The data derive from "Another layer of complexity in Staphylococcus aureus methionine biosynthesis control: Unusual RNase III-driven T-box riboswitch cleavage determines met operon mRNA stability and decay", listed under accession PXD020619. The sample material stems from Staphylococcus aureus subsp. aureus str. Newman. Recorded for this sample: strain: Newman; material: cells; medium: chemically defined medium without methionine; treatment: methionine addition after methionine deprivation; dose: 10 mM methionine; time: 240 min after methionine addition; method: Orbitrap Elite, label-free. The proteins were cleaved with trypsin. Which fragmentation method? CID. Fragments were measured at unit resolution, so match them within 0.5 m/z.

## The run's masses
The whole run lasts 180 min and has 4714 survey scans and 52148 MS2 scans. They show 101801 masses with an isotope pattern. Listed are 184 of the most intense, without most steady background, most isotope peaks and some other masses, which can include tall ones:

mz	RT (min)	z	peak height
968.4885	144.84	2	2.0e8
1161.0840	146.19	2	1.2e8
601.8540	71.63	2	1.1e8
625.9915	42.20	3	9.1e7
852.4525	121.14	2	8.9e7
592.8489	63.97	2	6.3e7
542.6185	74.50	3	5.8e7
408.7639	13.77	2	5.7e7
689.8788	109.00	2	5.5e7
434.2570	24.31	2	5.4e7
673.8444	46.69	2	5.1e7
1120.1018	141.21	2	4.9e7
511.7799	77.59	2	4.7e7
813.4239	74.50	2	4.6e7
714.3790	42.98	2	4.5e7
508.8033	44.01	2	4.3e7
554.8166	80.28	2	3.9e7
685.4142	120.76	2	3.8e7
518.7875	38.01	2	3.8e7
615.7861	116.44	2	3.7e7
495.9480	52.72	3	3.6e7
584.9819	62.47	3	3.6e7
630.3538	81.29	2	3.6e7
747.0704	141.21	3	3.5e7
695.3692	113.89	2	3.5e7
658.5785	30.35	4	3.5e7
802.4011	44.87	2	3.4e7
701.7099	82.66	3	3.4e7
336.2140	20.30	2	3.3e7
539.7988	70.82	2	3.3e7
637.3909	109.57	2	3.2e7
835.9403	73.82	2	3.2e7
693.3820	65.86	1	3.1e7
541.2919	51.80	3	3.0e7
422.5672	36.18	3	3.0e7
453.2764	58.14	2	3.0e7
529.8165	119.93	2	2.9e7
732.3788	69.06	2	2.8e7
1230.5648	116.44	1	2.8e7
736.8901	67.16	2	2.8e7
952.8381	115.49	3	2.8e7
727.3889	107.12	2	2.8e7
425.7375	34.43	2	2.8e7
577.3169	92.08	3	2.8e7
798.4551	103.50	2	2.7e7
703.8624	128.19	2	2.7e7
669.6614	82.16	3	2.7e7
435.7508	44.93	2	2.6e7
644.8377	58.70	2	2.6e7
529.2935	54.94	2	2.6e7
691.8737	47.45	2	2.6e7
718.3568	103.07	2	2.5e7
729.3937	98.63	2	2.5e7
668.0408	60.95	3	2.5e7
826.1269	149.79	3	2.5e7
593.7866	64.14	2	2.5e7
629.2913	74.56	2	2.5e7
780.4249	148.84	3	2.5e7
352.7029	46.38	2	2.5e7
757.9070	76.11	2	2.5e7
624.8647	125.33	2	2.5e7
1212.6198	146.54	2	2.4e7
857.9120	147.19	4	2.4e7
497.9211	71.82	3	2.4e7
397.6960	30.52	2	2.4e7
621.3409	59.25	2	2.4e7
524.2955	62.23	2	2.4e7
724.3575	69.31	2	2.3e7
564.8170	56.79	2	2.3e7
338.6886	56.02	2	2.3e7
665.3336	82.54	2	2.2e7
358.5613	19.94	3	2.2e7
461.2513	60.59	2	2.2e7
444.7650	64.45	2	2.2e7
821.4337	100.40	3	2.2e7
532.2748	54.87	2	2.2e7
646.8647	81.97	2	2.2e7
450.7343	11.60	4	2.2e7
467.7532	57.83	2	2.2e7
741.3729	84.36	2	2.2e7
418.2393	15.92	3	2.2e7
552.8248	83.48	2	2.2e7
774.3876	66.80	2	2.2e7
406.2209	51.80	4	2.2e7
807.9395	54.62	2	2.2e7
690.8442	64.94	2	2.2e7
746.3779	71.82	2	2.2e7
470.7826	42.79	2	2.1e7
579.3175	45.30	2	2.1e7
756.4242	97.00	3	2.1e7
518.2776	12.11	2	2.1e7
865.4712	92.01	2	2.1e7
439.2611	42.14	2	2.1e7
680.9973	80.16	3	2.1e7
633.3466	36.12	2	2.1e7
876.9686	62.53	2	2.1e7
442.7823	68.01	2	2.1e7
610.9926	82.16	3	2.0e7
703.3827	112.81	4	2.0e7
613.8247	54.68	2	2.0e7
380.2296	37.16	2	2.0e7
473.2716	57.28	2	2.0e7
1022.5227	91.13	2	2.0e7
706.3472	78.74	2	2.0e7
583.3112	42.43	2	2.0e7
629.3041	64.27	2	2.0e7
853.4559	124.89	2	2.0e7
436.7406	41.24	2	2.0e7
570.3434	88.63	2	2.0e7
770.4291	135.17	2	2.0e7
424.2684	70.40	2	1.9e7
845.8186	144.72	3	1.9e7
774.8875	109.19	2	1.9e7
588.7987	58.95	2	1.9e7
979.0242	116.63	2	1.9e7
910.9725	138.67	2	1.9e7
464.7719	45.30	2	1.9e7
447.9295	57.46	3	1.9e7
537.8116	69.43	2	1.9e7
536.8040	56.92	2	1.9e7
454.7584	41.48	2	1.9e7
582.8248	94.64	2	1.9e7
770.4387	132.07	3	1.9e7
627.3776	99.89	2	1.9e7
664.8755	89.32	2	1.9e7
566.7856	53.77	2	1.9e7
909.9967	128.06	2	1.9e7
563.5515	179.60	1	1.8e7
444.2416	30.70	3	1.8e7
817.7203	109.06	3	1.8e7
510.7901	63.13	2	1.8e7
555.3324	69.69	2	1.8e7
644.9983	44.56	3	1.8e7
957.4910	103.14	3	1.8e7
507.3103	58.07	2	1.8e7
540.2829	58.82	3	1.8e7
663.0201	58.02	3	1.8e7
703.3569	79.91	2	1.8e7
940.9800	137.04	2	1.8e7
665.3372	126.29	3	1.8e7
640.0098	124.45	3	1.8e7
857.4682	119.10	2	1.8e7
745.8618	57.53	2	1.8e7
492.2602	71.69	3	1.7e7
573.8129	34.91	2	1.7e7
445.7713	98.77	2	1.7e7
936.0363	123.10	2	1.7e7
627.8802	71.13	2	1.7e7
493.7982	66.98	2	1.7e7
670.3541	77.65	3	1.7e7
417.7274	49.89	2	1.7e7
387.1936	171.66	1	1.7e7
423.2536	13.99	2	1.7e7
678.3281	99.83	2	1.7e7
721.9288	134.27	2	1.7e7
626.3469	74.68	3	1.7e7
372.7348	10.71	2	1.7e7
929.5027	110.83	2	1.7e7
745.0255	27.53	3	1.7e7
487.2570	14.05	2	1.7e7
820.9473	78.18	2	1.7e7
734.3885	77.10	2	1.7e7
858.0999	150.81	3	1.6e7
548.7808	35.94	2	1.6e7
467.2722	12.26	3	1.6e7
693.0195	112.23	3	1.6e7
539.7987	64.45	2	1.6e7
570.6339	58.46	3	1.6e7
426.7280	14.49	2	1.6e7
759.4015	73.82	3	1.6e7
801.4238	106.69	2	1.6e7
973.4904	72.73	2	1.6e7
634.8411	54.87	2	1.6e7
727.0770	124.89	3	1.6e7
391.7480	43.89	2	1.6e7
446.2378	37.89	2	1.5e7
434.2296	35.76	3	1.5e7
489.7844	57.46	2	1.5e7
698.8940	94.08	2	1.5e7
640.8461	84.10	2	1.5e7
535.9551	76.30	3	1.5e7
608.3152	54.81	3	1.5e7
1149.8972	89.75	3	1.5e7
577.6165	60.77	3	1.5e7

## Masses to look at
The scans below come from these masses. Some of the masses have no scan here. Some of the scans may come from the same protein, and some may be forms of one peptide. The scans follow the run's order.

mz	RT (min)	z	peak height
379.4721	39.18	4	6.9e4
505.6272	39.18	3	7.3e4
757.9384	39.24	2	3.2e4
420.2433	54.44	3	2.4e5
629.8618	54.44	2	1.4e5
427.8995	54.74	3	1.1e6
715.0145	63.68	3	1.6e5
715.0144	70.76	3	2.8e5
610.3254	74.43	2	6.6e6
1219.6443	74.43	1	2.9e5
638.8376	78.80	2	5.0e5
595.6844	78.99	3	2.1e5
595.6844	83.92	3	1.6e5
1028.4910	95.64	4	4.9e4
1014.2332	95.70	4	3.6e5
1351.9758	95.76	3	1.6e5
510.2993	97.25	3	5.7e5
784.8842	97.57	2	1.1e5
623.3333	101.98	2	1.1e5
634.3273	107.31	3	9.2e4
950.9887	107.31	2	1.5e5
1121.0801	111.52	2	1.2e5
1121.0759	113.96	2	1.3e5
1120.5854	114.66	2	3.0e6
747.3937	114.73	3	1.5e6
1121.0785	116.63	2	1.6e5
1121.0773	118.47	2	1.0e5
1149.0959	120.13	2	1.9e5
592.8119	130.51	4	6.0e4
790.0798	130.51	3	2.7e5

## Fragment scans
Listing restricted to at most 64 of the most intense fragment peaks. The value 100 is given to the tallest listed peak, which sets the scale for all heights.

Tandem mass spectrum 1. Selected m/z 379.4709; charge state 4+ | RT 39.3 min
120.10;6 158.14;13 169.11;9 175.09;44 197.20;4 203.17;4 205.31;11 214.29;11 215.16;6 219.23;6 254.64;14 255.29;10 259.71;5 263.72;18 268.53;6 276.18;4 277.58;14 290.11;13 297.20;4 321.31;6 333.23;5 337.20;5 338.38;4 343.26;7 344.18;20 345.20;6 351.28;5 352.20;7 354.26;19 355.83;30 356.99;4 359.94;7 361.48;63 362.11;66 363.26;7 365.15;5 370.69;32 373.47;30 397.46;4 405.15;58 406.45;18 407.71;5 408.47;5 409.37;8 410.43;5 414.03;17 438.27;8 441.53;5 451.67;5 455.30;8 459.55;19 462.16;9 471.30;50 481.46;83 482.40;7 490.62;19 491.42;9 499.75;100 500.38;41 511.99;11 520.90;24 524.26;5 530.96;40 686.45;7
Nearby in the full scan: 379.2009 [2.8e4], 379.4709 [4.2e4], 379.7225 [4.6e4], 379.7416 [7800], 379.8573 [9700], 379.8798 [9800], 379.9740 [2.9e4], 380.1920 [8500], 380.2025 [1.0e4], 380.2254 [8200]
Fragment assignments:
m/z 175.09: y1 +R
m/z 290.11: y2 +D
m/z 405.15: y3 +D
m/z 686.45: y6 +PAI
m/z 407.71: y7^2 +K
m/z 481.46: y8^2 +F
m/z 530.96: y9^2 +V
m/z 354.26: y9^3
m/z 455.30: b4
m/z 351.28: b6^2 +VF
m/z 499.75: b9^2 +KPA
m/z 409.37: b11^3 +ID
m/z 158.14: y1-NH3
m/z 438.27: b4-NH3
m/z 406.45: b7-H2O^2
m/z 277.58: b5^2 or b7^3
m/z 120.10: immonium F
Putative IDs:
  QKVVVFKPAIDDR, 0.90

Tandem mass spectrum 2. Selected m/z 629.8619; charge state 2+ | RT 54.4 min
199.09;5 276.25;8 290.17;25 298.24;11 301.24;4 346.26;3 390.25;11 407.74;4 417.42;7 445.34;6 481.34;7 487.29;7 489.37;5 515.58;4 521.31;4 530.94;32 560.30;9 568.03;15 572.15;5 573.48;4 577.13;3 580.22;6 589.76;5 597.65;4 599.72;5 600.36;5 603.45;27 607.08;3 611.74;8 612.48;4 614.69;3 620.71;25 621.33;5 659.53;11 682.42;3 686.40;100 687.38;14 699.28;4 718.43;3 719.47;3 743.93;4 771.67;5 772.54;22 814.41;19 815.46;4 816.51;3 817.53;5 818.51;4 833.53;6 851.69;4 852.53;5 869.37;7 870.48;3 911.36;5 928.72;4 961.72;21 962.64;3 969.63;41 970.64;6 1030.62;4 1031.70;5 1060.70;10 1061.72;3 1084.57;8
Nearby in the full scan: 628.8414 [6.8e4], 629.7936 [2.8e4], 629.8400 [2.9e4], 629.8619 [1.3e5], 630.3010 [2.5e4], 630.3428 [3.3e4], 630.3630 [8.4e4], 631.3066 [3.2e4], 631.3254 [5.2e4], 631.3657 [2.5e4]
Compared with scan 1, this peptide measures about 256.15 Da lighter. Recurring here: scan 1's y2, y6, y7^2, y8^2 and y9^2.
Fragment assignments:
m/z 290.17: y2 +DR
m/z 686.40: y6
m/z 814.41: y7 +K
m/z 407.74: y7^2
m/z 961.72: y8 +F
m/z 481.34: y8^2
m/z 1060.70: y9 +V
m/z 530.94: y9^2
m/z 298.24: b3 +VVV
m/z 445.34: b4 +F
m/z 573.48: b5 +K
m/z 969.63: b9
m/z 1084.57: b10 +D
m/z 417.42: a4
m/z 620.71: parent-H2O^2
m/z 687.38: y6 M+1
m/z 815.46: y7 M+1
m/z 962.64: y8 M+1
m/z 970.64: b9 M+1
m/z 1061.72: y9 M+1
Putative IDs:
  VVVFKPAIDDR, 0.99

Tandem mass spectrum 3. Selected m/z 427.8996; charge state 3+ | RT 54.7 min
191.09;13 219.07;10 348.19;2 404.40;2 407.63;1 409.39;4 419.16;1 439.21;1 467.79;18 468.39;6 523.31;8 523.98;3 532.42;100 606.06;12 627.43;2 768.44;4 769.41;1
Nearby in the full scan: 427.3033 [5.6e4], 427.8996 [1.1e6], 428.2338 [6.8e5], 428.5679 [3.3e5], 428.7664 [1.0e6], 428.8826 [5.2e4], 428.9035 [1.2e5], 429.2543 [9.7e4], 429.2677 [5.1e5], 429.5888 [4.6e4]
Fragment assignments:
m/z 467.79: y8^2
m/z 532.42: y9^2 +E
m/z 606.06: y10^2 +F
m/z 219.07: b2 +AF
m/z 348.19: b3 +E
m/z 523.31: y9-H2O^2
m/z 191.09: a2
Putative IDs:
  AFEGFKVEQVK, 0.90

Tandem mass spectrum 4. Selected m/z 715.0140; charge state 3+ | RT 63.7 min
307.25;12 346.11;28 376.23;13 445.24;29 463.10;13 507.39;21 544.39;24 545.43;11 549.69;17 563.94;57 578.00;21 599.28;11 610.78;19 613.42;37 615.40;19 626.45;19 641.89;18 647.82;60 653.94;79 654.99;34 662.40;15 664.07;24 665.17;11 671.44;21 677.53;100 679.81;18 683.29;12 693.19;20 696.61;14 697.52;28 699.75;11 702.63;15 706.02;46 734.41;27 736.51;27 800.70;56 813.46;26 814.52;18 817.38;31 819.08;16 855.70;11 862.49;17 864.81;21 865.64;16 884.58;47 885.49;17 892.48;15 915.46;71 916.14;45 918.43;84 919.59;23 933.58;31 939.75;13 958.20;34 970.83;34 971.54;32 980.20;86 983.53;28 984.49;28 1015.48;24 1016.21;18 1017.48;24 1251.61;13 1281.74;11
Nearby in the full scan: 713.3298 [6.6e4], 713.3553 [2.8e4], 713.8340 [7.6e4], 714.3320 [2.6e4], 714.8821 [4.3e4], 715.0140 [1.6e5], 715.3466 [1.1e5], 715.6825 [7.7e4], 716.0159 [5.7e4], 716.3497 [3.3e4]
Fragment assignments:
m/z 376.23: y4
m/z 507.39: y5 +M
m/z 817.38: y7 +YF
m/z 918.43: y8 +T
m/z 1017.48: y9 +V
m/z 578.00: y10^2 +H
m/z 1251.61: y11 +P
m/z 626.45: y11^2
m/z 800.70: y13^2 +K[Carbamidomethyl]Y
m/z 864.81: y14^2 +E
m/z 915.46: y15^2 +T
m/z 610.78: y15^3
m/z 980.20: y16^2 +E
m/z 653.94: y16^3
m/z 1015.48: y17^2 +A
m/z 677.53: y17^3
m/z 544.39: b5
m/z 892.48: b7 +K[Carbamidomethyl]Y
m/z 563.94: b9^2 +PH
m/z 613.42: b10^2 +V
m/z 664.07: b11^2 +T
m/z 819.08: b13^2 +YF
m/z 884.58: b14^2 +M
m/z 736.51: b12-H2O^2
m/z 545.43: b5 M+1
m/z 919.59: y8 M+1
Putative IDs:
  IAETEK[Carbamidomethyl]YPHVTYFMSGGR, 0.60
  IAETEKYPH[Carbamidomethyl]VTYFMSGGR, 0.05
The fragments leave the site open.

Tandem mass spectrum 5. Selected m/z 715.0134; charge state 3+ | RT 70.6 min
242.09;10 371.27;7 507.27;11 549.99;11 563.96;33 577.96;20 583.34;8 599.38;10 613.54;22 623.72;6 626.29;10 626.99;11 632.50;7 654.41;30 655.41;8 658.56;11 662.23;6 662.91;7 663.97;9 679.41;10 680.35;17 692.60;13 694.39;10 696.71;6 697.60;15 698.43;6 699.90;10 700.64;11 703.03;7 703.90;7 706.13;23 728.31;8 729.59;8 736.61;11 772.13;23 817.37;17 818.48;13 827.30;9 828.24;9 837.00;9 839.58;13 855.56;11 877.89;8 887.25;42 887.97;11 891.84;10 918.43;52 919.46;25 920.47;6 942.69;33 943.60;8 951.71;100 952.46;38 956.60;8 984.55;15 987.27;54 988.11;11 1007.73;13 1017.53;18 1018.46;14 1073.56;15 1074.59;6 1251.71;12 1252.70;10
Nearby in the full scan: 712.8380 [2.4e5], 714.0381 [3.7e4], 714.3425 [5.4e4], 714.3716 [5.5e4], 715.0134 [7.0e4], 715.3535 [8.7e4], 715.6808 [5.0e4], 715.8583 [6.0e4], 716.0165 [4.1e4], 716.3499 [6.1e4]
Fragment assignments:
m/z 507.27: y5
m/z 654.41: y6 +F
m/z 817.37: y7 +Y
m/z 918.43: y8 +T
m/z 1017.53: y9 +V
m/z 577.96: y10^2 +H
m/z 1251.71: y11 +P
m/z 626.29: y11^2
m/z 772.13: y13^2 +KY
m/z 887.25: y15^2 +TE
m/z 951.71: y16^2 +E
m/z 987.27: y17^2 +A
m/z 658.56: y17^3
m/z 242.09: b2 +[Carbamidomethyl]-IA
m/z 371.27: b3 +E
m/z 563.96: b9^2
m/z 613.54: b10^2 +V
m/z 663.97: b11^2 +T
m/z 956.60: b16^2
m/z 877.89: y15-H2O^2
m/z 942.69: y16-H2O^2
m/z 583.34: b5-H2O
m/z 736.61: b12-H2O^2
m/z 655.41: y6 M+1
m/z 919.46: y8 M+1
m/z 1018.46: y9 M+1
m/z 1252.70: y11 M+1
Putative IDs:
  [Carbamidomethyl]-IAETEKYPHVTYFMSGGR, 0.80

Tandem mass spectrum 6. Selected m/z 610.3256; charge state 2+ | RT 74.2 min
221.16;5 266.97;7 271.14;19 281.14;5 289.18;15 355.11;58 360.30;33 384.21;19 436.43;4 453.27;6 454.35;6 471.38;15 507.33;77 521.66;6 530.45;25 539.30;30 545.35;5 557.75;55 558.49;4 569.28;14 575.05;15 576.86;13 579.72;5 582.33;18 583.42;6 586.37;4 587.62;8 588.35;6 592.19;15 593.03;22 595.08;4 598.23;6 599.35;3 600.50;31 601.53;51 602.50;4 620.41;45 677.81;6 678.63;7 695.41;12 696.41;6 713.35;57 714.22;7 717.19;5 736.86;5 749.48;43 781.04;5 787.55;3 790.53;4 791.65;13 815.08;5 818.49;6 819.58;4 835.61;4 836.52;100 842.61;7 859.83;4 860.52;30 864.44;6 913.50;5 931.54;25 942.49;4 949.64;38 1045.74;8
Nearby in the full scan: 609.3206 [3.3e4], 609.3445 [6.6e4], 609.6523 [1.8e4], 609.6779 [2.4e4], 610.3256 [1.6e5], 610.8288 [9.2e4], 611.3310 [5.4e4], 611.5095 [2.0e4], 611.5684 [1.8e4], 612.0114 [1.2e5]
Fragment assignments:
m/z 289.18: y2 +NR
m/z 360.30: y3 +A
m/z 507.33: y4 +F
m/z 620.41: y5 +I
m/z 749.48: y6 +E
m/z 836.52: y7 +S
m/z 949.64: y8 +L
m/z 539.30: y9^2 +Q
m/z 575.05: y10^2 +A
m/z 271.14: b3 +AAQ
m/z 384.21: b4 +L
m/z 471.38: b5 +S
m/z 600.50: b6 +E
m/z 713.35: b7 +I
m/z 860.52: b8 +F
m/z 931.54: b9 +A
m/z 1045.74: b10 +N
m/z 818.49: y7-H2O
m/z 530.45: y9-H2O^2
m/z 453.27: b5-H2O
m/z 454.35: b5-NH3
m/z 582.33: b6-H2O
m/z 695.41: b7-H2O
m/z 842.61: b8-H2O
m/z 913.50: b9-H2O
m/z 601.53: parent-H2O^2
m/z 714.22: b7 M+1
m/z 819.58: y7-H2O M+1
Putative IDs:
  AAQLSEIFANR, 0.99

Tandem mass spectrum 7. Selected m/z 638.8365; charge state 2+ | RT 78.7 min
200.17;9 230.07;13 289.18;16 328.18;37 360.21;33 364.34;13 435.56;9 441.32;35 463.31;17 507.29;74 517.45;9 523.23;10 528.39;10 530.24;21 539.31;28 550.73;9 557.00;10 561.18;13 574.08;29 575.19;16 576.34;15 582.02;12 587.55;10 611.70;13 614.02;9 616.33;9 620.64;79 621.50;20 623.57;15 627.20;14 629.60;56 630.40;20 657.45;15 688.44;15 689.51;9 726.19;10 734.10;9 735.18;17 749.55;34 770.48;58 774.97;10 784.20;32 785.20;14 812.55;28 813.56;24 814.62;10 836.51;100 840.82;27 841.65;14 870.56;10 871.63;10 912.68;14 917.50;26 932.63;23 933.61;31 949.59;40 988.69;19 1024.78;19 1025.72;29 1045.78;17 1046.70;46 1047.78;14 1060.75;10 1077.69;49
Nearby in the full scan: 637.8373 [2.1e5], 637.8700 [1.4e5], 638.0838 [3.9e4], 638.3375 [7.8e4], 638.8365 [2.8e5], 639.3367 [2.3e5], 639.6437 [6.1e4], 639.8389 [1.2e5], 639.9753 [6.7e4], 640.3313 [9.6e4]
Compared with scan 6, this peptide measures about 57.02 Da heavier. Recurring here: scan 6's y2, y3, y4, y6, y7, y8 and y9^2. Shifted by that mass: that scan's b3 to 328.18, b4 to 441.32, b5 to 528.39, b6 to 657.45, b7 to 770.48.
Fragment assignments:
m/z 289.18: y2 +NR
m/z 360.21: y3 +A
m/z 507.29: y4 +F
m/z 749.55: y6 +EI
m/z 836.51: y7 +S
m/z 949.59: y8 +L
m/z 1077.69: y9 +Q
m/z 539.31: y9^2
m/z 200.17: b2 +[Carbamidomethyl]-AA
m/z 328.18: b3 +Q
m/z 441.32: b4 +L
m/z 528.39: b5 +S
m/z 657.45: b6 +E
m/z 770.48: b7 +I
m/z 917.50: b8 +F
m/z 988.69: b9 +A
m/z 629.60: parent-H2O^2
Putative IDs:
  [Carbamidomethyl]-AAQLSEIFANR, 0.90

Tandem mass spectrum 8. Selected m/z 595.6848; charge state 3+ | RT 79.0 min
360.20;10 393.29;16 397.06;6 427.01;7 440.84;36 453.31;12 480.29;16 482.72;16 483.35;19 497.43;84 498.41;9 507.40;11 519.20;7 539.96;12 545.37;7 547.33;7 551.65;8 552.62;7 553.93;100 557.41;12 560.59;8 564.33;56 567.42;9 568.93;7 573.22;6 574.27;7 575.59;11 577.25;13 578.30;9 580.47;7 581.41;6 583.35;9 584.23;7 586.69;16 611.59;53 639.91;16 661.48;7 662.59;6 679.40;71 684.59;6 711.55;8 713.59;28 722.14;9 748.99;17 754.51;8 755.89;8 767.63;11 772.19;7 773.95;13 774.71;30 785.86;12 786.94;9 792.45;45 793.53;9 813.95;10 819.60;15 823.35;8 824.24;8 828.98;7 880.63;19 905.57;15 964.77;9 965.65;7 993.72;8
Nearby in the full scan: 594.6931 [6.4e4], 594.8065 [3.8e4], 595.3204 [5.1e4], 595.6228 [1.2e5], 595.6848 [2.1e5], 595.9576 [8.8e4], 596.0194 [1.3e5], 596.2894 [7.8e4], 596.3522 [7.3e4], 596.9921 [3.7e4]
Fragment assignments:
m/z 360.20: y3 +ANR
m/z 507.40: y4 +F
m/z 564.33: y5 +G
m/z 679.40: y6 +D
m/z 792.45: y7 +L
m/z 905.57: y8 +I
m/z 453.31: y8^2
m/z 828.98: y15^2
m/z 583.35: b5
m/z 767.63: b7 +AL
m/z 880.63: b8 +I
m/z 440.84: b8^2
m/z 993.72: b9 +I
m/z 497.43: b9^2
m/z 553.93: b10^2 +L
m/z 611.59: b11^2 +D
m/z 639.91: b12^2 +G
m/z 713.59: b13^2 +F
m/z 748.99: b14^2 +A
m/z 793.53: y7 M+1
Putative IDs:
  [Carbamidomethyl]-AKKPTALIILDGFANR, 0.35
  AKK[Carbamidomethyl]PTALIILDGFANR, 0.20
  AK[Carbamidomethyl]KPTALIILDGFANR, 0.05
The fragments leave the site open.

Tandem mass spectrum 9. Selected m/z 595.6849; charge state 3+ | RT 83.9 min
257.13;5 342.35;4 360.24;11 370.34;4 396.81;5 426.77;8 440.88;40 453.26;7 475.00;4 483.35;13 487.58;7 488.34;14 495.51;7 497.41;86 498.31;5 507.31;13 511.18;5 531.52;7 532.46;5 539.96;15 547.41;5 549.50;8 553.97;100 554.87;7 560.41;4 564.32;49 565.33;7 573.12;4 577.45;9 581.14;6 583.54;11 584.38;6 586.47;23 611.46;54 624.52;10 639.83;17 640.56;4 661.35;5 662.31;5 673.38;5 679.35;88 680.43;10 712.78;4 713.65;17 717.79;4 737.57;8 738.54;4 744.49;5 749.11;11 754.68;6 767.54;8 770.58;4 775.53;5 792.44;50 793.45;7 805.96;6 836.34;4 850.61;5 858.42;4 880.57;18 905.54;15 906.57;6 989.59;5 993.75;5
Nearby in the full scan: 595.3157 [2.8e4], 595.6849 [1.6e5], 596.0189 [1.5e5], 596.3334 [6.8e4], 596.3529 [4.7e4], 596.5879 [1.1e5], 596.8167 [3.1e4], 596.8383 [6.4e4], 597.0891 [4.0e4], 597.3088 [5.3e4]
Fragment assignments:
m/z 360.24: y3 +ANR
m/z 507.31: y4 +F
m/z 564.32: y5 +G
m/z 679.35: y6 +D
m/z 792.44: y7 +L
m/z 905.54: y8 +I
m/z 453.26: y8^2
m/z 257.13: b2 +[Carbamidomethyl]-AK
m/z 583.54: b5 +KPT
m/z 767.54: b7 +AL
m/z 880.57: b8 +I
m/z 440.88: b8^2
m/z 993.75: b9 +I
m/z 497.41: b9^2
m/z 553.97: b10^2 +L
m/z 611.46: b11^2 +D
m/z 639.83: b12^2 +G
m/z 713.65: b13^2 +F
m/z 749.11: b14^2 +A
m/z 805.96: b15^2 +N
m/z 661.35: y6-H2O
m/z 662.31: y6-NH3
m/z 488.34: b9-H2O^2
m/z 680.43: y6 M+1
m/z 793.45: y7 M+1
m/z 906.57: y8 M+1
Putative IDs:
  [Carbamidomethyl]-AKKPTALIILDGFANR, 0.35
  AKK[Carbamidomethyl]PTALIILDGFANR, 0.25
  AK[Carbamidomethyl]KPTALIILDGFANR, 0.15
The fragments leave the site open.

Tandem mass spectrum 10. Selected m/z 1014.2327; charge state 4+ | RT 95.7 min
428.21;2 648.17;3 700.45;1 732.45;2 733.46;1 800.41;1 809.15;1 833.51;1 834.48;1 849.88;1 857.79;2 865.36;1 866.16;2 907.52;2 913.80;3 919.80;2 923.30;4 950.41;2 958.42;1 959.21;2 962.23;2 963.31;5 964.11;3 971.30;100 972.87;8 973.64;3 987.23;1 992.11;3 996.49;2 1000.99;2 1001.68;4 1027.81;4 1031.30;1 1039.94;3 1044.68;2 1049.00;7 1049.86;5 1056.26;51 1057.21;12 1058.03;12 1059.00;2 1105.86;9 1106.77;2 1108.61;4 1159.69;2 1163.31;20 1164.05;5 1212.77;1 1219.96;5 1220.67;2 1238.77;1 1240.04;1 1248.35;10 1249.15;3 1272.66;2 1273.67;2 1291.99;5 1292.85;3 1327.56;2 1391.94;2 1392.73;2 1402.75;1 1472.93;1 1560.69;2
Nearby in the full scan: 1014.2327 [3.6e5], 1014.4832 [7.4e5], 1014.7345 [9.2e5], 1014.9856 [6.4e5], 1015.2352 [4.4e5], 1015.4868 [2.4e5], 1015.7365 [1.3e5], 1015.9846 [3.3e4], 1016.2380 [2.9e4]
Fragment assignments:
m/z 971.30: y19^2
m/z 1027.81: y20^2 +L
m/z 1056.26: y21^2 +G
m/z 1163.31: y23^2 +DV
m/z 1219.96: y24^2 +L
m/z 1248.35: y25^2 +G
m/z 1391.94: y28^2 +EAS
m/z 1272.66: b10
m/z 972.87: b17^2
m/z 1000.99: b18^2 +G
m/z 1105.86: y22^2 or b20^2
Putative IDs:
  YYNKYPTTQIEASGLDVGLPEGQMGNSEVGHMNIGAGR, 0.90

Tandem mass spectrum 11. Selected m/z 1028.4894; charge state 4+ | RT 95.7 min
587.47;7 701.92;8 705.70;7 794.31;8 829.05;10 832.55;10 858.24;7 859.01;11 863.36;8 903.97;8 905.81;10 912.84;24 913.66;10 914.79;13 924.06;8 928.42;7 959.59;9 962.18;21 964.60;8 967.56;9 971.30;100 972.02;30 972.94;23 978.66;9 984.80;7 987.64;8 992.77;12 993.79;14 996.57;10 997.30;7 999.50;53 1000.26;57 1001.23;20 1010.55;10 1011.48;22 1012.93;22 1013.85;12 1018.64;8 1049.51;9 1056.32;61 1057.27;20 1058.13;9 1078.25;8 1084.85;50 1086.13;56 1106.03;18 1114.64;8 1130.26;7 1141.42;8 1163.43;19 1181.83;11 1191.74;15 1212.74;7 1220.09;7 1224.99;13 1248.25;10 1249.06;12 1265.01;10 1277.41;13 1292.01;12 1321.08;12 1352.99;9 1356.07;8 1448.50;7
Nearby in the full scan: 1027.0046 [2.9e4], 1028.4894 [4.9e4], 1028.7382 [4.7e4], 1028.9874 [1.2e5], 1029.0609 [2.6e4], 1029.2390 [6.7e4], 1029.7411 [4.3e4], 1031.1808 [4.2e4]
Fragment assignments:
m/z 587.47: y6
m/z 1011.48: y10
m/z 858.24: y16^2
m/z 999.50: y19^2 +PEG
m/z 1056.32: y20^2 +L
m/z 1084.85: y21^2 +G
m/z 1191.74: y23^2 +DV
m/z 1248.25: y24^2 +L
m/z 832.55: y24^3
m/z 1356.07: y27^2 +ASG
m/z 1181.83: y34^3
m/z 1106.03: b20^2
m/z 1141.42: b9-H2O
Putative IDs:
  YYNKYPTTQIEASGLDVGLPEGQM[Carbamidomethyl]GNSEVGHMNIGAGR, 0.10
  YYNKYPTTQIEASGLDVGLPE[Carbamidomethyl]GQMGNSEVGHMNIGAGR, 0.10
  YYNKYPTTQIEASGLDVGLPEGQMGNSE[Carbamidomethyl]VGHMNIGAGR, 0.05
The fragments leave the site open.

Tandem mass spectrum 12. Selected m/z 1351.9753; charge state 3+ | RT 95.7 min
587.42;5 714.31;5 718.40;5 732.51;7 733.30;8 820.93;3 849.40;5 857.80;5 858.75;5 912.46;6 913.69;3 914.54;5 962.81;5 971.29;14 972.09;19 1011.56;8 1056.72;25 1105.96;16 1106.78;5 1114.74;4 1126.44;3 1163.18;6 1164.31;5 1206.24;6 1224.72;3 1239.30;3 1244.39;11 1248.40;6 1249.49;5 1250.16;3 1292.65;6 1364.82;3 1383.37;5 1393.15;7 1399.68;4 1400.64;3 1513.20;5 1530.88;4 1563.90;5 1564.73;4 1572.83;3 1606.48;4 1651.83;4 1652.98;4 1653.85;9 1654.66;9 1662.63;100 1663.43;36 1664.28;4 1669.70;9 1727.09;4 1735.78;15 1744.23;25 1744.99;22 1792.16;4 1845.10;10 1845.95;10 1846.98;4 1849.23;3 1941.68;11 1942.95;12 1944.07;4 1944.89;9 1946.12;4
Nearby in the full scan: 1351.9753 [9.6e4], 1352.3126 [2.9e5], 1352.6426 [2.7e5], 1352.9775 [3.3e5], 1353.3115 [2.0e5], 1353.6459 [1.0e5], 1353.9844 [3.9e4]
Same neutral mass as scan 10, in a different charge state and at about the same time. The peaks in common include that scan's y19^2, y23^2 and y25^2.
Fragment assignments:
m/z 587.42: y6
m/z 718.40: y7 +M
m/z 1011.56: y10 +VGH
m/z 971.29: y19^2
m/z 1163.18: y23^2
m/z 1248.40: y25^2 +GL
m/z 732.51: b5
m/z 1845.10: b16
m/z 1105.96: y22^2 or b20^2
m/z 1845.95: b16 M+1
Putative IDs:
  YYNKYPTTQIEASGLDVGLPEGQMGNSEVGHMNIGAGR, 0.90

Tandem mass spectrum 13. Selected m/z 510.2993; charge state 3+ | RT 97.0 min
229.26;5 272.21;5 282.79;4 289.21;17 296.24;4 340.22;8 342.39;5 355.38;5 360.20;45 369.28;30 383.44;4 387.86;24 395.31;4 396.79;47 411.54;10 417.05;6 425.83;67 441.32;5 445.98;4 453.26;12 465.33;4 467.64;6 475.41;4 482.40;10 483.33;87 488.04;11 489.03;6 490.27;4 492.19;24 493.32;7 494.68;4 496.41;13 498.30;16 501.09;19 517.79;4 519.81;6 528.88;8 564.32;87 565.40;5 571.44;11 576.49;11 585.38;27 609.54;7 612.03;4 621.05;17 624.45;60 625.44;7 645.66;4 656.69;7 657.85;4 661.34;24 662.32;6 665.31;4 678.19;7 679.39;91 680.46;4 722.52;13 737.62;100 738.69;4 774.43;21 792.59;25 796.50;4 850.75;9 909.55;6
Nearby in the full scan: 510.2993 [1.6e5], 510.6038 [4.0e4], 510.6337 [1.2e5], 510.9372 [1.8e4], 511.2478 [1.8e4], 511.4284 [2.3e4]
Fragment assignments:
m/z 289.21: y2 +NR
m/z 360.20: y3 +A
m/z 564.32: y5 +GF
m/z 679.39: y6 +D
m/z 340.22: y6^2
m/z 396.79: y7^2 +L
m/z 453.26: y8^2 +I
m/z 624.45: b6
m/z 737.62: b7 +I
m/z 369.28: b7^2
m/z 850.75: b8 +L
m/z 425.83: b8^2
m/z 483.33: b9^2 +D
m/z 585.38: b11^2 +GF
m/z 621.05: b12^2 +A
m/z 272.21: y2-NH3
m/z 661.34: y6-H2O
m/z 774.43: y7-H2O
m/z 387.86: y7-H2O^2
m/z 576.49: b11-H2O^2
m/z 565.40: y5 M+1
m/z 625.44: b6 M+1
m/z 680.46: y6 M+1
m/z 738.69: b7 M+1
Putative IDs:
  KPTALIILDGFANR, 0.99

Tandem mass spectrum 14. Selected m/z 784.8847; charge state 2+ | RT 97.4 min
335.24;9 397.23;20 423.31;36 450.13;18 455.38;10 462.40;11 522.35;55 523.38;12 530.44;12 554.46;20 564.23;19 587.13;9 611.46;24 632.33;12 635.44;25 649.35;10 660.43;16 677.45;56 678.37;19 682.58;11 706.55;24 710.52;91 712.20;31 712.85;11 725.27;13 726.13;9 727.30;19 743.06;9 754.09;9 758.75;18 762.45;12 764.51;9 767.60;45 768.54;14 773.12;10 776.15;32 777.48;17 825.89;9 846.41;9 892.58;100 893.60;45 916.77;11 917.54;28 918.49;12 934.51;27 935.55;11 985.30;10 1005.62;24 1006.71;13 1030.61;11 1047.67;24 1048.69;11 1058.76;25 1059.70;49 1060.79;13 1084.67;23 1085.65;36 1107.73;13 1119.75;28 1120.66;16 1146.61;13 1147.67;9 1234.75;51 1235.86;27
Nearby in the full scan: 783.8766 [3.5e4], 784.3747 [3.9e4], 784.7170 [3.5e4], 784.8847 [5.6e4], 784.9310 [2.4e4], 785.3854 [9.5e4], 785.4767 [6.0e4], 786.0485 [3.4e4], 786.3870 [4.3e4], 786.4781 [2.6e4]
Fragment assignments:
m/z 423.31: y3 +FEK
m/z 522.35: y4 +V
m/z 635.44: y5 +I
m/z 706.55: y6 +A
m/z 777.48: y7 +A
m/z 892.58: y8 +D
m/z 1005.62: y9 +I
m/z 1119.75: y10 +N
m/z 1234.75: y11 +D
m/z 335.24: b2 +[Carbamidomethyl]-YN
m/z 450.13: b3 +D
m/z 564.23: b4 +N
m/z 677.45: b5 +I
m/z 934.51: b8 +DAA
m/z 1047.67: b9 +I
m/z 1146.61: b10 +V
m/z 660.43: b5-NH3
m/z 846.41: b7-NH3
m/z 917.54: b8-NH3
m/z 1030.61: b9-NH3
m/z 649.35: a5
m/z 776.15: parent-H2O^2
m/z 523.38: y4 M+1
m/z 678.37: b5 M+1
m/z 893.60: y8 M+1
m/z 918.49: b8-NH3 M+1
m/z 935.55: b8 M+1
m/z 1006.71: y9 M+1
m/z 1048.69: b9 M+1
m/z 1120.66: y10 M+1
m/z 1147.67: b10 M+1
m/z 1235.86: y11 M+1
Putative IDs:
  [Carbamidomethyl]-YNDNIDAAIVFEK, 0.60

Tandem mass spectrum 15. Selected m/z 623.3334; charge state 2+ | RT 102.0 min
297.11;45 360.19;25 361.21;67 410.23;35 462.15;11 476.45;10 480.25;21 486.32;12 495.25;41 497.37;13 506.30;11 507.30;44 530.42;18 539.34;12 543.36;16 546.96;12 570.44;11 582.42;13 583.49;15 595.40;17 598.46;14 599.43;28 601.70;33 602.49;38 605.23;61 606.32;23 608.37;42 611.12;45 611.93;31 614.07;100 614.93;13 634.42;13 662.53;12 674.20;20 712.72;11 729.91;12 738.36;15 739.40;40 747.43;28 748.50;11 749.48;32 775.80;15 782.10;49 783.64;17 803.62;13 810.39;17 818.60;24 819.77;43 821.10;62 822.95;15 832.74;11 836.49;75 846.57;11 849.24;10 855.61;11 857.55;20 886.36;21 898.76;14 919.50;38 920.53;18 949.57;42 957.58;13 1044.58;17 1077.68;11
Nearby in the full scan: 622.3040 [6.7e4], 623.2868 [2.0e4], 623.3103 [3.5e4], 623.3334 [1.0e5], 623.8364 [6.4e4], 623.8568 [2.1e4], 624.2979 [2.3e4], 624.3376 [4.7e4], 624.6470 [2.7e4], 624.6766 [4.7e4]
Against scan 6, this peptide measures about 26.02 Da heavier. The peaks in common include that scan's y3, y4, y6, y7, y8 and y9^2. Shifted by that mass: scan 6's b3 to 297.11, b4 to 410.23, b5 to 497.37, b7 to 739.40, b8 to 886.36.
Fragment assignments:
m/z 360.19: y3 +ANR
m/z 507.30: y4 +F
m/z 749.48: y6 +EI
m/z 836.49: y7 +S
m/z 949.57: y8 +L
m/z 1077.68: y9 +Q
m/z 539.34: y9^2
m/z 297.11: b3 +[Delta:H(2)C(2)]-AAQ
m/z 410.23: b4 +L
m/z 497.37: b5 +S
m/z 739.40: b7 +EI
m/z 886.36: b8 +F
m/z 957.58: b9 +A
m/z 480.25: b5-NH3
m/z 608.37: b6-H2O
m/z 614.07: parent-H2O^2
Putative IDs:
  [Delta:H(2)C(2)]-AAQLSEIFANR, 0.85

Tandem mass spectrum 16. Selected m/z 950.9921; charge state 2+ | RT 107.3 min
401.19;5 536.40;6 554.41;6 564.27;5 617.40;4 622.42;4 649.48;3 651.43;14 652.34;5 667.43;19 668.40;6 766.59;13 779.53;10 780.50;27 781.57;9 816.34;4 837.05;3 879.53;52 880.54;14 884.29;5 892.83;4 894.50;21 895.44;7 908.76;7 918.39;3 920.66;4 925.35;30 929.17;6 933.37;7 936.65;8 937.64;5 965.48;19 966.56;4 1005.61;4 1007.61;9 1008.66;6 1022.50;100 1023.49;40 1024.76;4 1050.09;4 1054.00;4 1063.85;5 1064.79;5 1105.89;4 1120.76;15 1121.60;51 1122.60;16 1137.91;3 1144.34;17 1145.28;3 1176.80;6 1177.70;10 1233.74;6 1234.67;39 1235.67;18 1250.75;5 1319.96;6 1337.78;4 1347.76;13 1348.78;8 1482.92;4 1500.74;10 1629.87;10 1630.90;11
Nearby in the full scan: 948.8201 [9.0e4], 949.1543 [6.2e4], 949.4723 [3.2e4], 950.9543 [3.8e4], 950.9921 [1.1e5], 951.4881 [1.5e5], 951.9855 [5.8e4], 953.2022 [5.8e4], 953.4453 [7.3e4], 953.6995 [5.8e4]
Fragment assignments:
m/z 401.19: y3 +EPR
m/z 564.27: y4 +Y
m/z 651.43: y5 +S
m/z 894.50: y7 +NE
m/z 965.48: y8 +A
m/z 1022.50: y9 +G
m/z 1121.60: y10 +V
m/z 1234.67: y11 +L
m/z 1347.76: y12 +I
m/z 779.53: y14^2 +PI
m/z 837.05: y15^2 +D
m/z 554.41: b5
m/z 667.43: b6 +I
m/z 879.53: b8 +LV
m/z 936.65: b9 +G
m/z 1007.61: b10 +A
m/z 1250.75: b12 +NE
m/z 1337.78: b13 +S
m/z 1500.74: b14 +Y
m/z 1629.87: b15 +E
m/z 536.40: b5-H2O
m/z 649.48: b6-H2O
m/z 1233.74: b12-NH3
m/z 1482.92: b14-H2O
m/z 780.50: b7 or y6
m/z 652.34: y5 M+1
m/z 668.40: b6 M+1
m/z 880.54: b8 M+1
m/z 895.44: y7 M+1
m/z 937.64: b9 M+1
m/z 966.56: y8 M+1
m/z 1008.66: b10 M+1
m/z 1023.49: y9 M+1
m/z 1122.60: y10 M+1
m/z 1235.67: y11 M+1
m/z 1348.78: y12 M+1
m/z 1630.90: b15 M+1
Putative IDs:
  IDDPIILVGANESYEPR, 0.90

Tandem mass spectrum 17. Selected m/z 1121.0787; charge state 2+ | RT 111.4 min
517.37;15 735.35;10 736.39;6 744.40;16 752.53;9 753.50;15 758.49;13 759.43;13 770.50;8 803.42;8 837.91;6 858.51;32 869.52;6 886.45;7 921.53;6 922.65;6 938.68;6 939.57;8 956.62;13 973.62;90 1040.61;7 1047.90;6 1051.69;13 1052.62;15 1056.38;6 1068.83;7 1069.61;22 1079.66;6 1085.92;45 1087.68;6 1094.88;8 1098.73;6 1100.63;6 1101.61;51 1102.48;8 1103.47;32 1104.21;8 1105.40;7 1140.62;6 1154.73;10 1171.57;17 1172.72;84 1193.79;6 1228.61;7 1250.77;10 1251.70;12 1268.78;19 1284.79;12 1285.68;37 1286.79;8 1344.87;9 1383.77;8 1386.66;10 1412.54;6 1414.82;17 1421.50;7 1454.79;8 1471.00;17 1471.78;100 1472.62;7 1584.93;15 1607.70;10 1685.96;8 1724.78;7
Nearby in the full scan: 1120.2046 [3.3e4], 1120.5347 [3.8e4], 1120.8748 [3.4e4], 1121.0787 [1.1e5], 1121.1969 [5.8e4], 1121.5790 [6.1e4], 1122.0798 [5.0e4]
Fragment assignments:
m/z 517.37: y4
m/z 744.40: y6 +NL
m/z 858.51: y7 +N
m/z 973.62: y8 +N[Deamidated]
m/z 1101.61: y9 +Q
m/z 1172.72: y10 +A
m/z 1285.68: y11 +I
m/z 1414.82: y12 +E
m/z 1471.78: y13 +G
m/z 1584.93: y14 +I
m/z 1685.96: y15 +T
m/z 770.50: b7
m/z 956.62: b9 +GE
m/z 1069.61: b10 +I
m/z 1140.62: b11 +A
m/z 1268.78: b12 +Q
m/z 1383.77: b13 +N[Deamidated]
m/z 1724.78: b16 +NNL
m/z 1154.73: y10-H2O
m/z 1454.79: y13-NH3
m/z 752.53: b7-H2O
m/z 753.50: b7-NH3
m/z 939.57: b9-NH3
m/z 1051.69: b10-H2O
m/z 1052.62: b10-NH3
m/z 1250.77: b12-H2O
m/z 1251.70: b12-NH3
m/z 1102.48: y9 M+1
m/z 1286.79: y11 M+1
m/z 1472.62: y13 M+1
Putative IDs:
  VDLNNTIGEIAQN[Deamidated]NNLTQLR, 0.95

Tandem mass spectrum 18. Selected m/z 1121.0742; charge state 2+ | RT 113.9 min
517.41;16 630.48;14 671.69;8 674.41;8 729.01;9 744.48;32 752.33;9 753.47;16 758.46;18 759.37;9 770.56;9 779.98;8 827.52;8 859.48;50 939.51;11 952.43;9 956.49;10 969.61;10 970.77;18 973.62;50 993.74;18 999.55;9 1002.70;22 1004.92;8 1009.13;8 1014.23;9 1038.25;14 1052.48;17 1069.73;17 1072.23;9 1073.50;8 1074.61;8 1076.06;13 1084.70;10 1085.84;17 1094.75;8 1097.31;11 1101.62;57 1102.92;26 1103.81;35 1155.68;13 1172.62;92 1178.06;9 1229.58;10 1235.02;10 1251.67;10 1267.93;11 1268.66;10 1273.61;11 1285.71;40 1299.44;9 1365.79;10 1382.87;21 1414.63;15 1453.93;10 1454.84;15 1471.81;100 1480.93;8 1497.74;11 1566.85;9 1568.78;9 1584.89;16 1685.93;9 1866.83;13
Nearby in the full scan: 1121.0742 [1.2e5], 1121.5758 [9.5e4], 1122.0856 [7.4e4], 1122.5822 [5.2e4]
The same precursor as scan 17, but 3 min later. A modification may sit on another residue here, which would move the fragments between the two sites. The peaks in common include that scan's y6, y8, y9, y10, y11, y13, y14 and y15.
Fragment assignments:
m/z 517.41: y4
m/z 630.48: y5 +L
m/z 744.48: y6 +N
m/z 859.48: y7 +N[Deamidated]
m/z 973.62: y8 +N
m/z 1101.62: y9 +Q
m/z 1172.62: y10 +A
m/z 1285.71: y11 +I
m/z 1471.81: y13 +GE
m/z 1584.89: y14 +I
m/z 1685.93: y15 +T
m/z 1014.23: y18^2 +LNN
m/z 770.56: b7
m/z 827.52: b8 +G
m/z 956.49: b9 +E
m/z 1069.73: b10 +I
m/z 1268.66: b12 +AQ
m/z 1382.87: b13 +N
m/z 1497.74: b14 +N[Deamidated]
m/z 1566.85: y14-H2O
m/z 1004.92: y18-H2O^2
m/z 753.47: b7-NH3
m/z 939.51: b9-NH3
m/z 1251.67: b12-NH3
m/z 1365.79: b13-NH3
Putative IDs:
  VDLNNTIGEIAQNN[Deamidated]NLTQLR, 0.95

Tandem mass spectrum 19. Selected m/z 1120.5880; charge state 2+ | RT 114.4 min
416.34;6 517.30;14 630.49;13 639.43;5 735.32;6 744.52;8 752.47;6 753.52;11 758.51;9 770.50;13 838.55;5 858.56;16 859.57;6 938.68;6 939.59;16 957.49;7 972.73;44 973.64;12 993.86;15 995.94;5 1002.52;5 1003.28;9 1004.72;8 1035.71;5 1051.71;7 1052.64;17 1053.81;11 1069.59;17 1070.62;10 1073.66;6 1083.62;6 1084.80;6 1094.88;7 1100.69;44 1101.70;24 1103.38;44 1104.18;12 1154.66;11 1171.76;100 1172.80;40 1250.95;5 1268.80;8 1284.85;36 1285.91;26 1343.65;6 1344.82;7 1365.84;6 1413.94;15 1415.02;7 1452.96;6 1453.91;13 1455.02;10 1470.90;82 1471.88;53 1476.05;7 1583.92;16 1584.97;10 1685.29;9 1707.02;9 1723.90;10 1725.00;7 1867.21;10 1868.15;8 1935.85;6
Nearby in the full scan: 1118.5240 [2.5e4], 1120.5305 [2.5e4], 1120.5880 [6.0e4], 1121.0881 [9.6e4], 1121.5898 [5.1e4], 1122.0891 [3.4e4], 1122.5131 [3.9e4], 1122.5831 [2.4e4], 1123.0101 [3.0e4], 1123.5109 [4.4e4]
Relative to scan 18, this peptide measures about 0.97 Da lighter. Shared peaks include scan 18's b7, b10, b12, y4, y5 and y6.
Fragment assignments:
m/z 416.34: y3 +QLR
m/z 517.30: y4 +T
m/z 630.49: y5 +L
m/z 744.52: y6 +N
m/z 858.56: y7 +N
m/z 972.73: y8 +N
m/z 1100.69: y9 +Q
m/z 1171.76: y10 +A
m/z 1284.85: y11 +I
m/z 1413.94: y12 +E
m/z 1470.90: y13 +G
m/z 1583.92: y14 +I
m/z 770.50: b7
m/z 1069.59: b10 +GEI
m/z 1268.80: b12 +AQ
m/z 1723.90: b16
m/z 1083.62: y9-NH3
m/z 1154.66: y10-NH3
m/z 1452.96: y13-H2O
m/z 1453.91: y13-NH3
m/z 1004.72: y18-H2O^2
m/z 639.43: b6-H2O
m/z 752.47: b7-H2O
m/z 753.52: b7-NH3
m/z 938.68: b9-H2O
m/z 939.59: b9-NH3
m/z 1051.71: b10-H2O
m/z 1052.64: b10-NH3
m/z 1365.84: b13-NH3
m/z 1707.02: b16-NH3
m/z 859.57: y7 M+1
m/z 973.64: y8 M+1
m/z 1053.81: b10-NH3 M+1
m/z 1070.62: b10 M+1
m/z 1101.70: y9 M+1
m/z 1172.80: y10 M+1
m/z 1285.91: y11 M+1
m/z 1415.02: y12 M+1
m/z 1455.02: y13-NH3 M+1
m/z 1471.88: y13 M+1
m/z 1584.97: y14 M+1
m/z 1725.00: b16 M+1
Putative IDs:
  VDLNNTIGEIAQNNNLTQLR, 0.99

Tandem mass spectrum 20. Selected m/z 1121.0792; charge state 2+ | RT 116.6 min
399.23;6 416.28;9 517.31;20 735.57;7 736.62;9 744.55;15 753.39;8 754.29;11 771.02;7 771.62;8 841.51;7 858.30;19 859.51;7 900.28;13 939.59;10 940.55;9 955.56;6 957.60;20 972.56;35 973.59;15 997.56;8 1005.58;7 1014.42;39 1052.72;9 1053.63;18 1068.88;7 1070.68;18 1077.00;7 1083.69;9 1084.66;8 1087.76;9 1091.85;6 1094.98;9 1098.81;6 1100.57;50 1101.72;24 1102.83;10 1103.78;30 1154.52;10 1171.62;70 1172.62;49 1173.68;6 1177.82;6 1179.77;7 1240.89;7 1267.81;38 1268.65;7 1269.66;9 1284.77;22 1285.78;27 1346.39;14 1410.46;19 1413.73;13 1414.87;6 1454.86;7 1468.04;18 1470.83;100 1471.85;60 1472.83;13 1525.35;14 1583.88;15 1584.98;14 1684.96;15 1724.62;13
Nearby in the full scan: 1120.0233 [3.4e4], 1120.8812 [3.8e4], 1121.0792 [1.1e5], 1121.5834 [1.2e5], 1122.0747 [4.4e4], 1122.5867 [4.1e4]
Same precursor as scan 18, but 3 min later. A modification may sit on another residue here, which would move the fragments between the two sites. The peaks in common include scan 18's y4, y6 and y18^2.
Fragment assignments:
m/z 416.28: y3 +QLR
m/z 517.31: y4 +T
m/z 744.55: y6 +NL
m/z 972.56: y8 +NN
m/z 1100.57: y9 +Q
m/z 1171.62: y10 +A
m/z 1284.77: y11 +I
m/z 1413.73: y12 +E
m/z 1470.83: y13 +G
m/z 1583.88: y14 +I
m/z 1684.96: y15 +T
m/z 1014.42: y18^2 +LNN[Deamidated]
m/z 771.62: b7
m/z 957.60: b9 +GE
m/z 1070.68: b10 +I
m/z 1269.66: b12 +AQ
m/z 399.23: y3-NH3
m/z 841.51: y7-NH3
m/z 955.56: y8-NH3
m/z 1083.69: y9-NH3
m/z 753.39: b7-H2O
m/z 754.29: b7-NH3
m/z 939.59: b9-H2O
m/z 1053.63: b10-NH3
m/z 973.59: y8 M+1
m/z 1101.72: y9 M+1
m/z 1172.62: y10 M+1
m/z 1414.87: y12 M+1
m/z 1471.85: y13 M+1
m/z 1584.98: y14 M+1
Putative IDs:
  VDLNN[Deamidated]TIGEIAQNNNLTQLR, 0.60
  VDLN[Deamidated]NTIGEIAQNNNLTQLR, 0.35
The fragments leave the site open.

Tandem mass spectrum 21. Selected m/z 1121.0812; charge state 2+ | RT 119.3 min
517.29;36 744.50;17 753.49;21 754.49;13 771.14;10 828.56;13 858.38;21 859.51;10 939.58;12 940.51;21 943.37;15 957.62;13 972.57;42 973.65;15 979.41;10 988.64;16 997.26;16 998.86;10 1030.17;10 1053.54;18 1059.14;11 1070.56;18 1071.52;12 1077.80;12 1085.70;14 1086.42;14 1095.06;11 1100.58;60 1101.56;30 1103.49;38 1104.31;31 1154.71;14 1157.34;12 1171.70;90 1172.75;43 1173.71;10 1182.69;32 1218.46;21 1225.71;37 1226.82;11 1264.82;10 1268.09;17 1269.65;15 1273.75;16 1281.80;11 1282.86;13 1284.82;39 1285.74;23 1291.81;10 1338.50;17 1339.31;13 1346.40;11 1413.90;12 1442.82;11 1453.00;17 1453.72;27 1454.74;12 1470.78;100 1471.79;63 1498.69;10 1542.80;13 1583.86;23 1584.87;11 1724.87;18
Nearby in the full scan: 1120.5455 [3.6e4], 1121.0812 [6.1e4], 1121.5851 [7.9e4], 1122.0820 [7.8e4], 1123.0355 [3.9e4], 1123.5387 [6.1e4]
Fragment assignments:
m/z 517.29: y4
m/z 744.50: y6 +NL
m/z 858.38: y7 +N
m/z 972.57: y8 +N
m/z 1100.58: y9 +Q
m/z 1171.70: y10 +A
m/z 1284.82: y11 +I
m/z 1413.90: y12 +E
m/z 1470.78: y13 +G
m/z 1583.86: y14 +I
m/z 828.56: b8
m/z 1070.56: b10 +EI
m/z 1269.65: b12 +AQ
m/z 1724.87: b16
m/z 1453.72: y13-NH3
m/z 753.49: b7-H2O
m/z 940.51: b9-NH3
m/z 1053.54: b10-NH3
m/z 957.62: y17^2 or b9
m/z 754.49: b7-H2O M+1
m/z 859.51: y7 M+1
m/z 973.65: y8 M+1
m/z 1071.52: b10 M+1
m/z 1101.56: y9 M+1
m/z 1172.75: y10 M+1
m/z 1285.74: y11 M+1
m/z 1454.74: y13-NH3 M+1
m/z 1471.79: y13 M+1
m/z 1584.87: y14 M+1
Putative IDs:
  VDLNN[Deamidated]TIGEIAQNNNLTQLR, 0.50
  VDLN[Deamidated]NTIGEIAQNNNLTQLR, 0.45
The fragments leave the site open.

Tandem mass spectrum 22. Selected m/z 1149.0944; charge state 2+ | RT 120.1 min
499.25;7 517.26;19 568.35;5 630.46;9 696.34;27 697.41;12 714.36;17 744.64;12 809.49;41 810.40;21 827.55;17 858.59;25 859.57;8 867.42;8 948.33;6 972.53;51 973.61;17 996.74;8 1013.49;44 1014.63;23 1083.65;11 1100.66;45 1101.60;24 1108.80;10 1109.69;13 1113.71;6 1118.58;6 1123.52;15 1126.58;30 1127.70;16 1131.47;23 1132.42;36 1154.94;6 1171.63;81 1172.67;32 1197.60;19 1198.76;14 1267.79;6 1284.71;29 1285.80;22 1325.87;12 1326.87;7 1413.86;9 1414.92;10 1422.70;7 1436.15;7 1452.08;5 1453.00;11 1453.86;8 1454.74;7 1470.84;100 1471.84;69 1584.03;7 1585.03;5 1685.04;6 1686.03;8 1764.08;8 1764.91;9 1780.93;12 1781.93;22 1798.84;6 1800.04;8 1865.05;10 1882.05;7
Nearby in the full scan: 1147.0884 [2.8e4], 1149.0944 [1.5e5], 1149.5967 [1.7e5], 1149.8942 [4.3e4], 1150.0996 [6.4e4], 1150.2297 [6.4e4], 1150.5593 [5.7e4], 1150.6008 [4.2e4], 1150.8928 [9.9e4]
Fragment assignments:
m/z 517.26: y4
m/z 630.46: y5 +L
m/z 744.64: y6 +N
m/z 858.59: y7 +N
m/z 972.53: y8 +N
m/z 1100.66: y9 +Q
m/z 1171.63: y10 +A
m/z 1284.71: y11 +I
m/z 1413.86: y12 +E
m/z 1470.84: y13 +G
m/z 1584.03: y14 +I
m/z 1685.04: y15 +T
m/z 1798.84: y16 +N
m/z 499.25: b4
m/z 714.36: b6 +NT
m/z 827.55: b7 +I
m/z 1013.49: b9 +GE
m/z 1126.58: b10 +I
m/z 1197.60: b11 +A
m/z 1780.93: b16
m/z 1882.05: b17 +T
m/z 1083.65: y9-NH3
m/z 1267.79: y11-NH3
m/z 1781.93: y16-NH3
m/z 696.34: b6-H2O
m/z 809.49: b7-H2O
m/z 867.42: b8-NH3
m/z 1422.70: b13-NH3
m/z 859.57: y7 M+1
m/z 973.61: y8 M+1
m/z 1014.63: b9 M+1
m/z 1101.60: y9 M+1
m/z 1127.70: b10 M+1
m/z 1172.67: y10 M+1
m/z 1198.76: b11 M+1
m/z 1285.80: y11 M+1
m/z 1471.84: y13 M+1
m/z 1585.03: y14 M+1
m/z 1686.03: y15 M+1
Putative IDs:
  [Carbamidomethyl]-VDLNNTIGEIAQNNNLTQLR, 0.35
  VD[Carbamidomethyl]LNNTIGEIAQNNNLTQLR, 0.20
The fragments leave the site open.

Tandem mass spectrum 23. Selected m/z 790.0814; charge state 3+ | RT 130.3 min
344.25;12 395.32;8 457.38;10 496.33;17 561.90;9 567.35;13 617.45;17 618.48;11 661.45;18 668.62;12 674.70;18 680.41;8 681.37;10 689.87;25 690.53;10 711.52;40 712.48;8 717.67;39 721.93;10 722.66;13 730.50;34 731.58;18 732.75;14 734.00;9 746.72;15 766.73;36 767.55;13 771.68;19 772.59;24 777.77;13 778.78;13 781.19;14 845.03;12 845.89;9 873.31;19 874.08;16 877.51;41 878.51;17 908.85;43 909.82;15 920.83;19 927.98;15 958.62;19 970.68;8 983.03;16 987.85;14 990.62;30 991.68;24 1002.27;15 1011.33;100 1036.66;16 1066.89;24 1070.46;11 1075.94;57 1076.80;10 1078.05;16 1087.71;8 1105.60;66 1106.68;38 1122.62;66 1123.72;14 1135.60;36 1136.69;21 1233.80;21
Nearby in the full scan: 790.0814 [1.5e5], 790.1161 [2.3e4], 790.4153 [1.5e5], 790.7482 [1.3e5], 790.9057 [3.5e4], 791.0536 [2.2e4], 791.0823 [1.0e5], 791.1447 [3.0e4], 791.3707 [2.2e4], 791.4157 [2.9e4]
Fragment assignments:
m/z 395.32: y3 +FTK
m/z 496.33: y4 +T
m/z 567.35: y5 +A
m/z 730.50: y6 +Y
m/z 877.51: y7 +F
m/z 990.62: y8 +L
m/z 1105.60: y9 +D
m/z 1233.80: y10 +K
m/z 617.45: y10^2
m/z 845.03: y14^2
m/z 908.85: y15^2 +K
m/z 1011.33: y17^2 +GF
m/z 1075.94: y18^2 +E
m/z 717.67: y18^3
m/z 766.73: y19^3 +F
m/z 680.41: b6
m/z 1036.66: b9 +VEQ
m/z 1135.60: b10 +V
m/z 689.87: b12^2 +KD
m/z 746.72: b13^2 +L
m/z 987.85: b17^2
m/z 731.58: y6 M+1
m/z 878.51: y7 M+1
m/z 1106.68: y9 M+1
m/z 1136.69: b10 M+1
Putative IDs:
  AFEGFKVEQVKDLFYATFTK, 0.99

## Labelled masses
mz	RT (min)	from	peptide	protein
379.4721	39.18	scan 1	QKVVVFKPAIDDR	tdk
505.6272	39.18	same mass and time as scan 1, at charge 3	QKVVVFKPAIDDR	tdk
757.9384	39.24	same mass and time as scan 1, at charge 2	QKVVVFKPAIDDR	tdk
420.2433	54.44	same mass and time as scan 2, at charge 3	VVVFKPAIDDR	tdk
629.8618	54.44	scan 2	VVVFKPAIDDR	tdk
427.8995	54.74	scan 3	AFEGFKVEQVK	gpmI
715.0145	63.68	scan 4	IAETEK[Carbamidomethyl]YPHVTYFMSGGR (uncertain)	gpmI, if the peptide is right
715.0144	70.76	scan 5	[Carbamidomethyl]-IAETEKYPHVTYFMSGGR (uncertain)	gpmI, if the peptide is right
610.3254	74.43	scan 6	AAQLSEIFANR	gpmI
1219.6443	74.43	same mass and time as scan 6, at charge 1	AAQLSEIFANR	gpmI
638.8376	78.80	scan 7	[Carbamidomethyl]-AAQLSEIFANR	gpmI
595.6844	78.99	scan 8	[Carbamidomethyl]-AKKPTALIILDGFANR (only a guess)	gpmI, if the peptide is right
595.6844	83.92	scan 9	[Carbamidomethyl]-AKKPTALIILDGFANR (only a guess)	gpmI, if the peptide is right
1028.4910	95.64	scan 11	YYNKYPTTQIEASGLDVGLPEGQM[Carbamidomethyl]GNSEVGHMNIGAGR (only a guess)	gpmI, if the peptide is right
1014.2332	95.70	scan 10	YYNKYPTTQIEASGLDVGLPEGQMGNSEVGHMNIGAGR	gpmI
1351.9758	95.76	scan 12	YYNKYPTTQIEASGLDVGLPEGQMGNSEVGHMNIGAGR	gpmI
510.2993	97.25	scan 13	KPTALIILDGFANR	gpmI
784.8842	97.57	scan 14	[Carbamidomethyl]-YNDNIDAAIVFEK (uncertain)	gpmI, if the peptide is right
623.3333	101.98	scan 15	[Delta:H(2)C(2)]-AAQLSEIFANR	gpmI
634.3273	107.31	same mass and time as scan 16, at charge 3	IDDPIILVGANESYEPR	tdk
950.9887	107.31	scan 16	IDDPIILVGANESYEPR	tdk
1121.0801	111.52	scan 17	VDLNNTIGEIAQN[Deamidated]NNLTQLR	gpmI
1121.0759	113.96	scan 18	VDLNNTIGEIAQNN[Deamidated]NLTQLR	gpmI
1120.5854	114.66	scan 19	VDLNNTIGEIAQNNNLTQLR	gpmI
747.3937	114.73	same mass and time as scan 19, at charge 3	VDLNNTIGEIAQNNNLTQLR	gpmI
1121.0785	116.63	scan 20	VDLNN[Deamidated]TIGEIAQNNNLTQLR (site uncertain)	gpmI
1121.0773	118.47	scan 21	VDLNN[Deamidated]TIGEIAQNNNLTQLR (site uncertain)	gpmI
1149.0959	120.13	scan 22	[Carbamidomethyl]-VDLNNTIGEIAQNNNLTQLR (only a guess)	gpmI, if the peptide is right
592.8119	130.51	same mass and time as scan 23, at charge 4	AFEGFKVEQVKDLFYATFTK	gpmI
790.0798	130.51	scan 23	AFEGFKVEQVKDLFYATFTK	gpmI

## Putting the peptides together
- Scans 1, 2 and 16: 3 peptides of Thymidine kinase (tdk, P65230). These scans cover residues 37-49 and 166-182 of its 199 residues.
- Scans 3, 6, 7, 10, 12, 13, 15, 17, 18, 19, 20, 21 and 23: 6 peptides of 2,3-bisphosphoglycerate-independent phosphoglycerate mutase (gpmI, P64269). These scans cover residues 4-17, 36-73, 261-291 and 305-324 of its 505 residues. Scans 4, 5, 8, 9, 11, 14 and 22 may belong here too.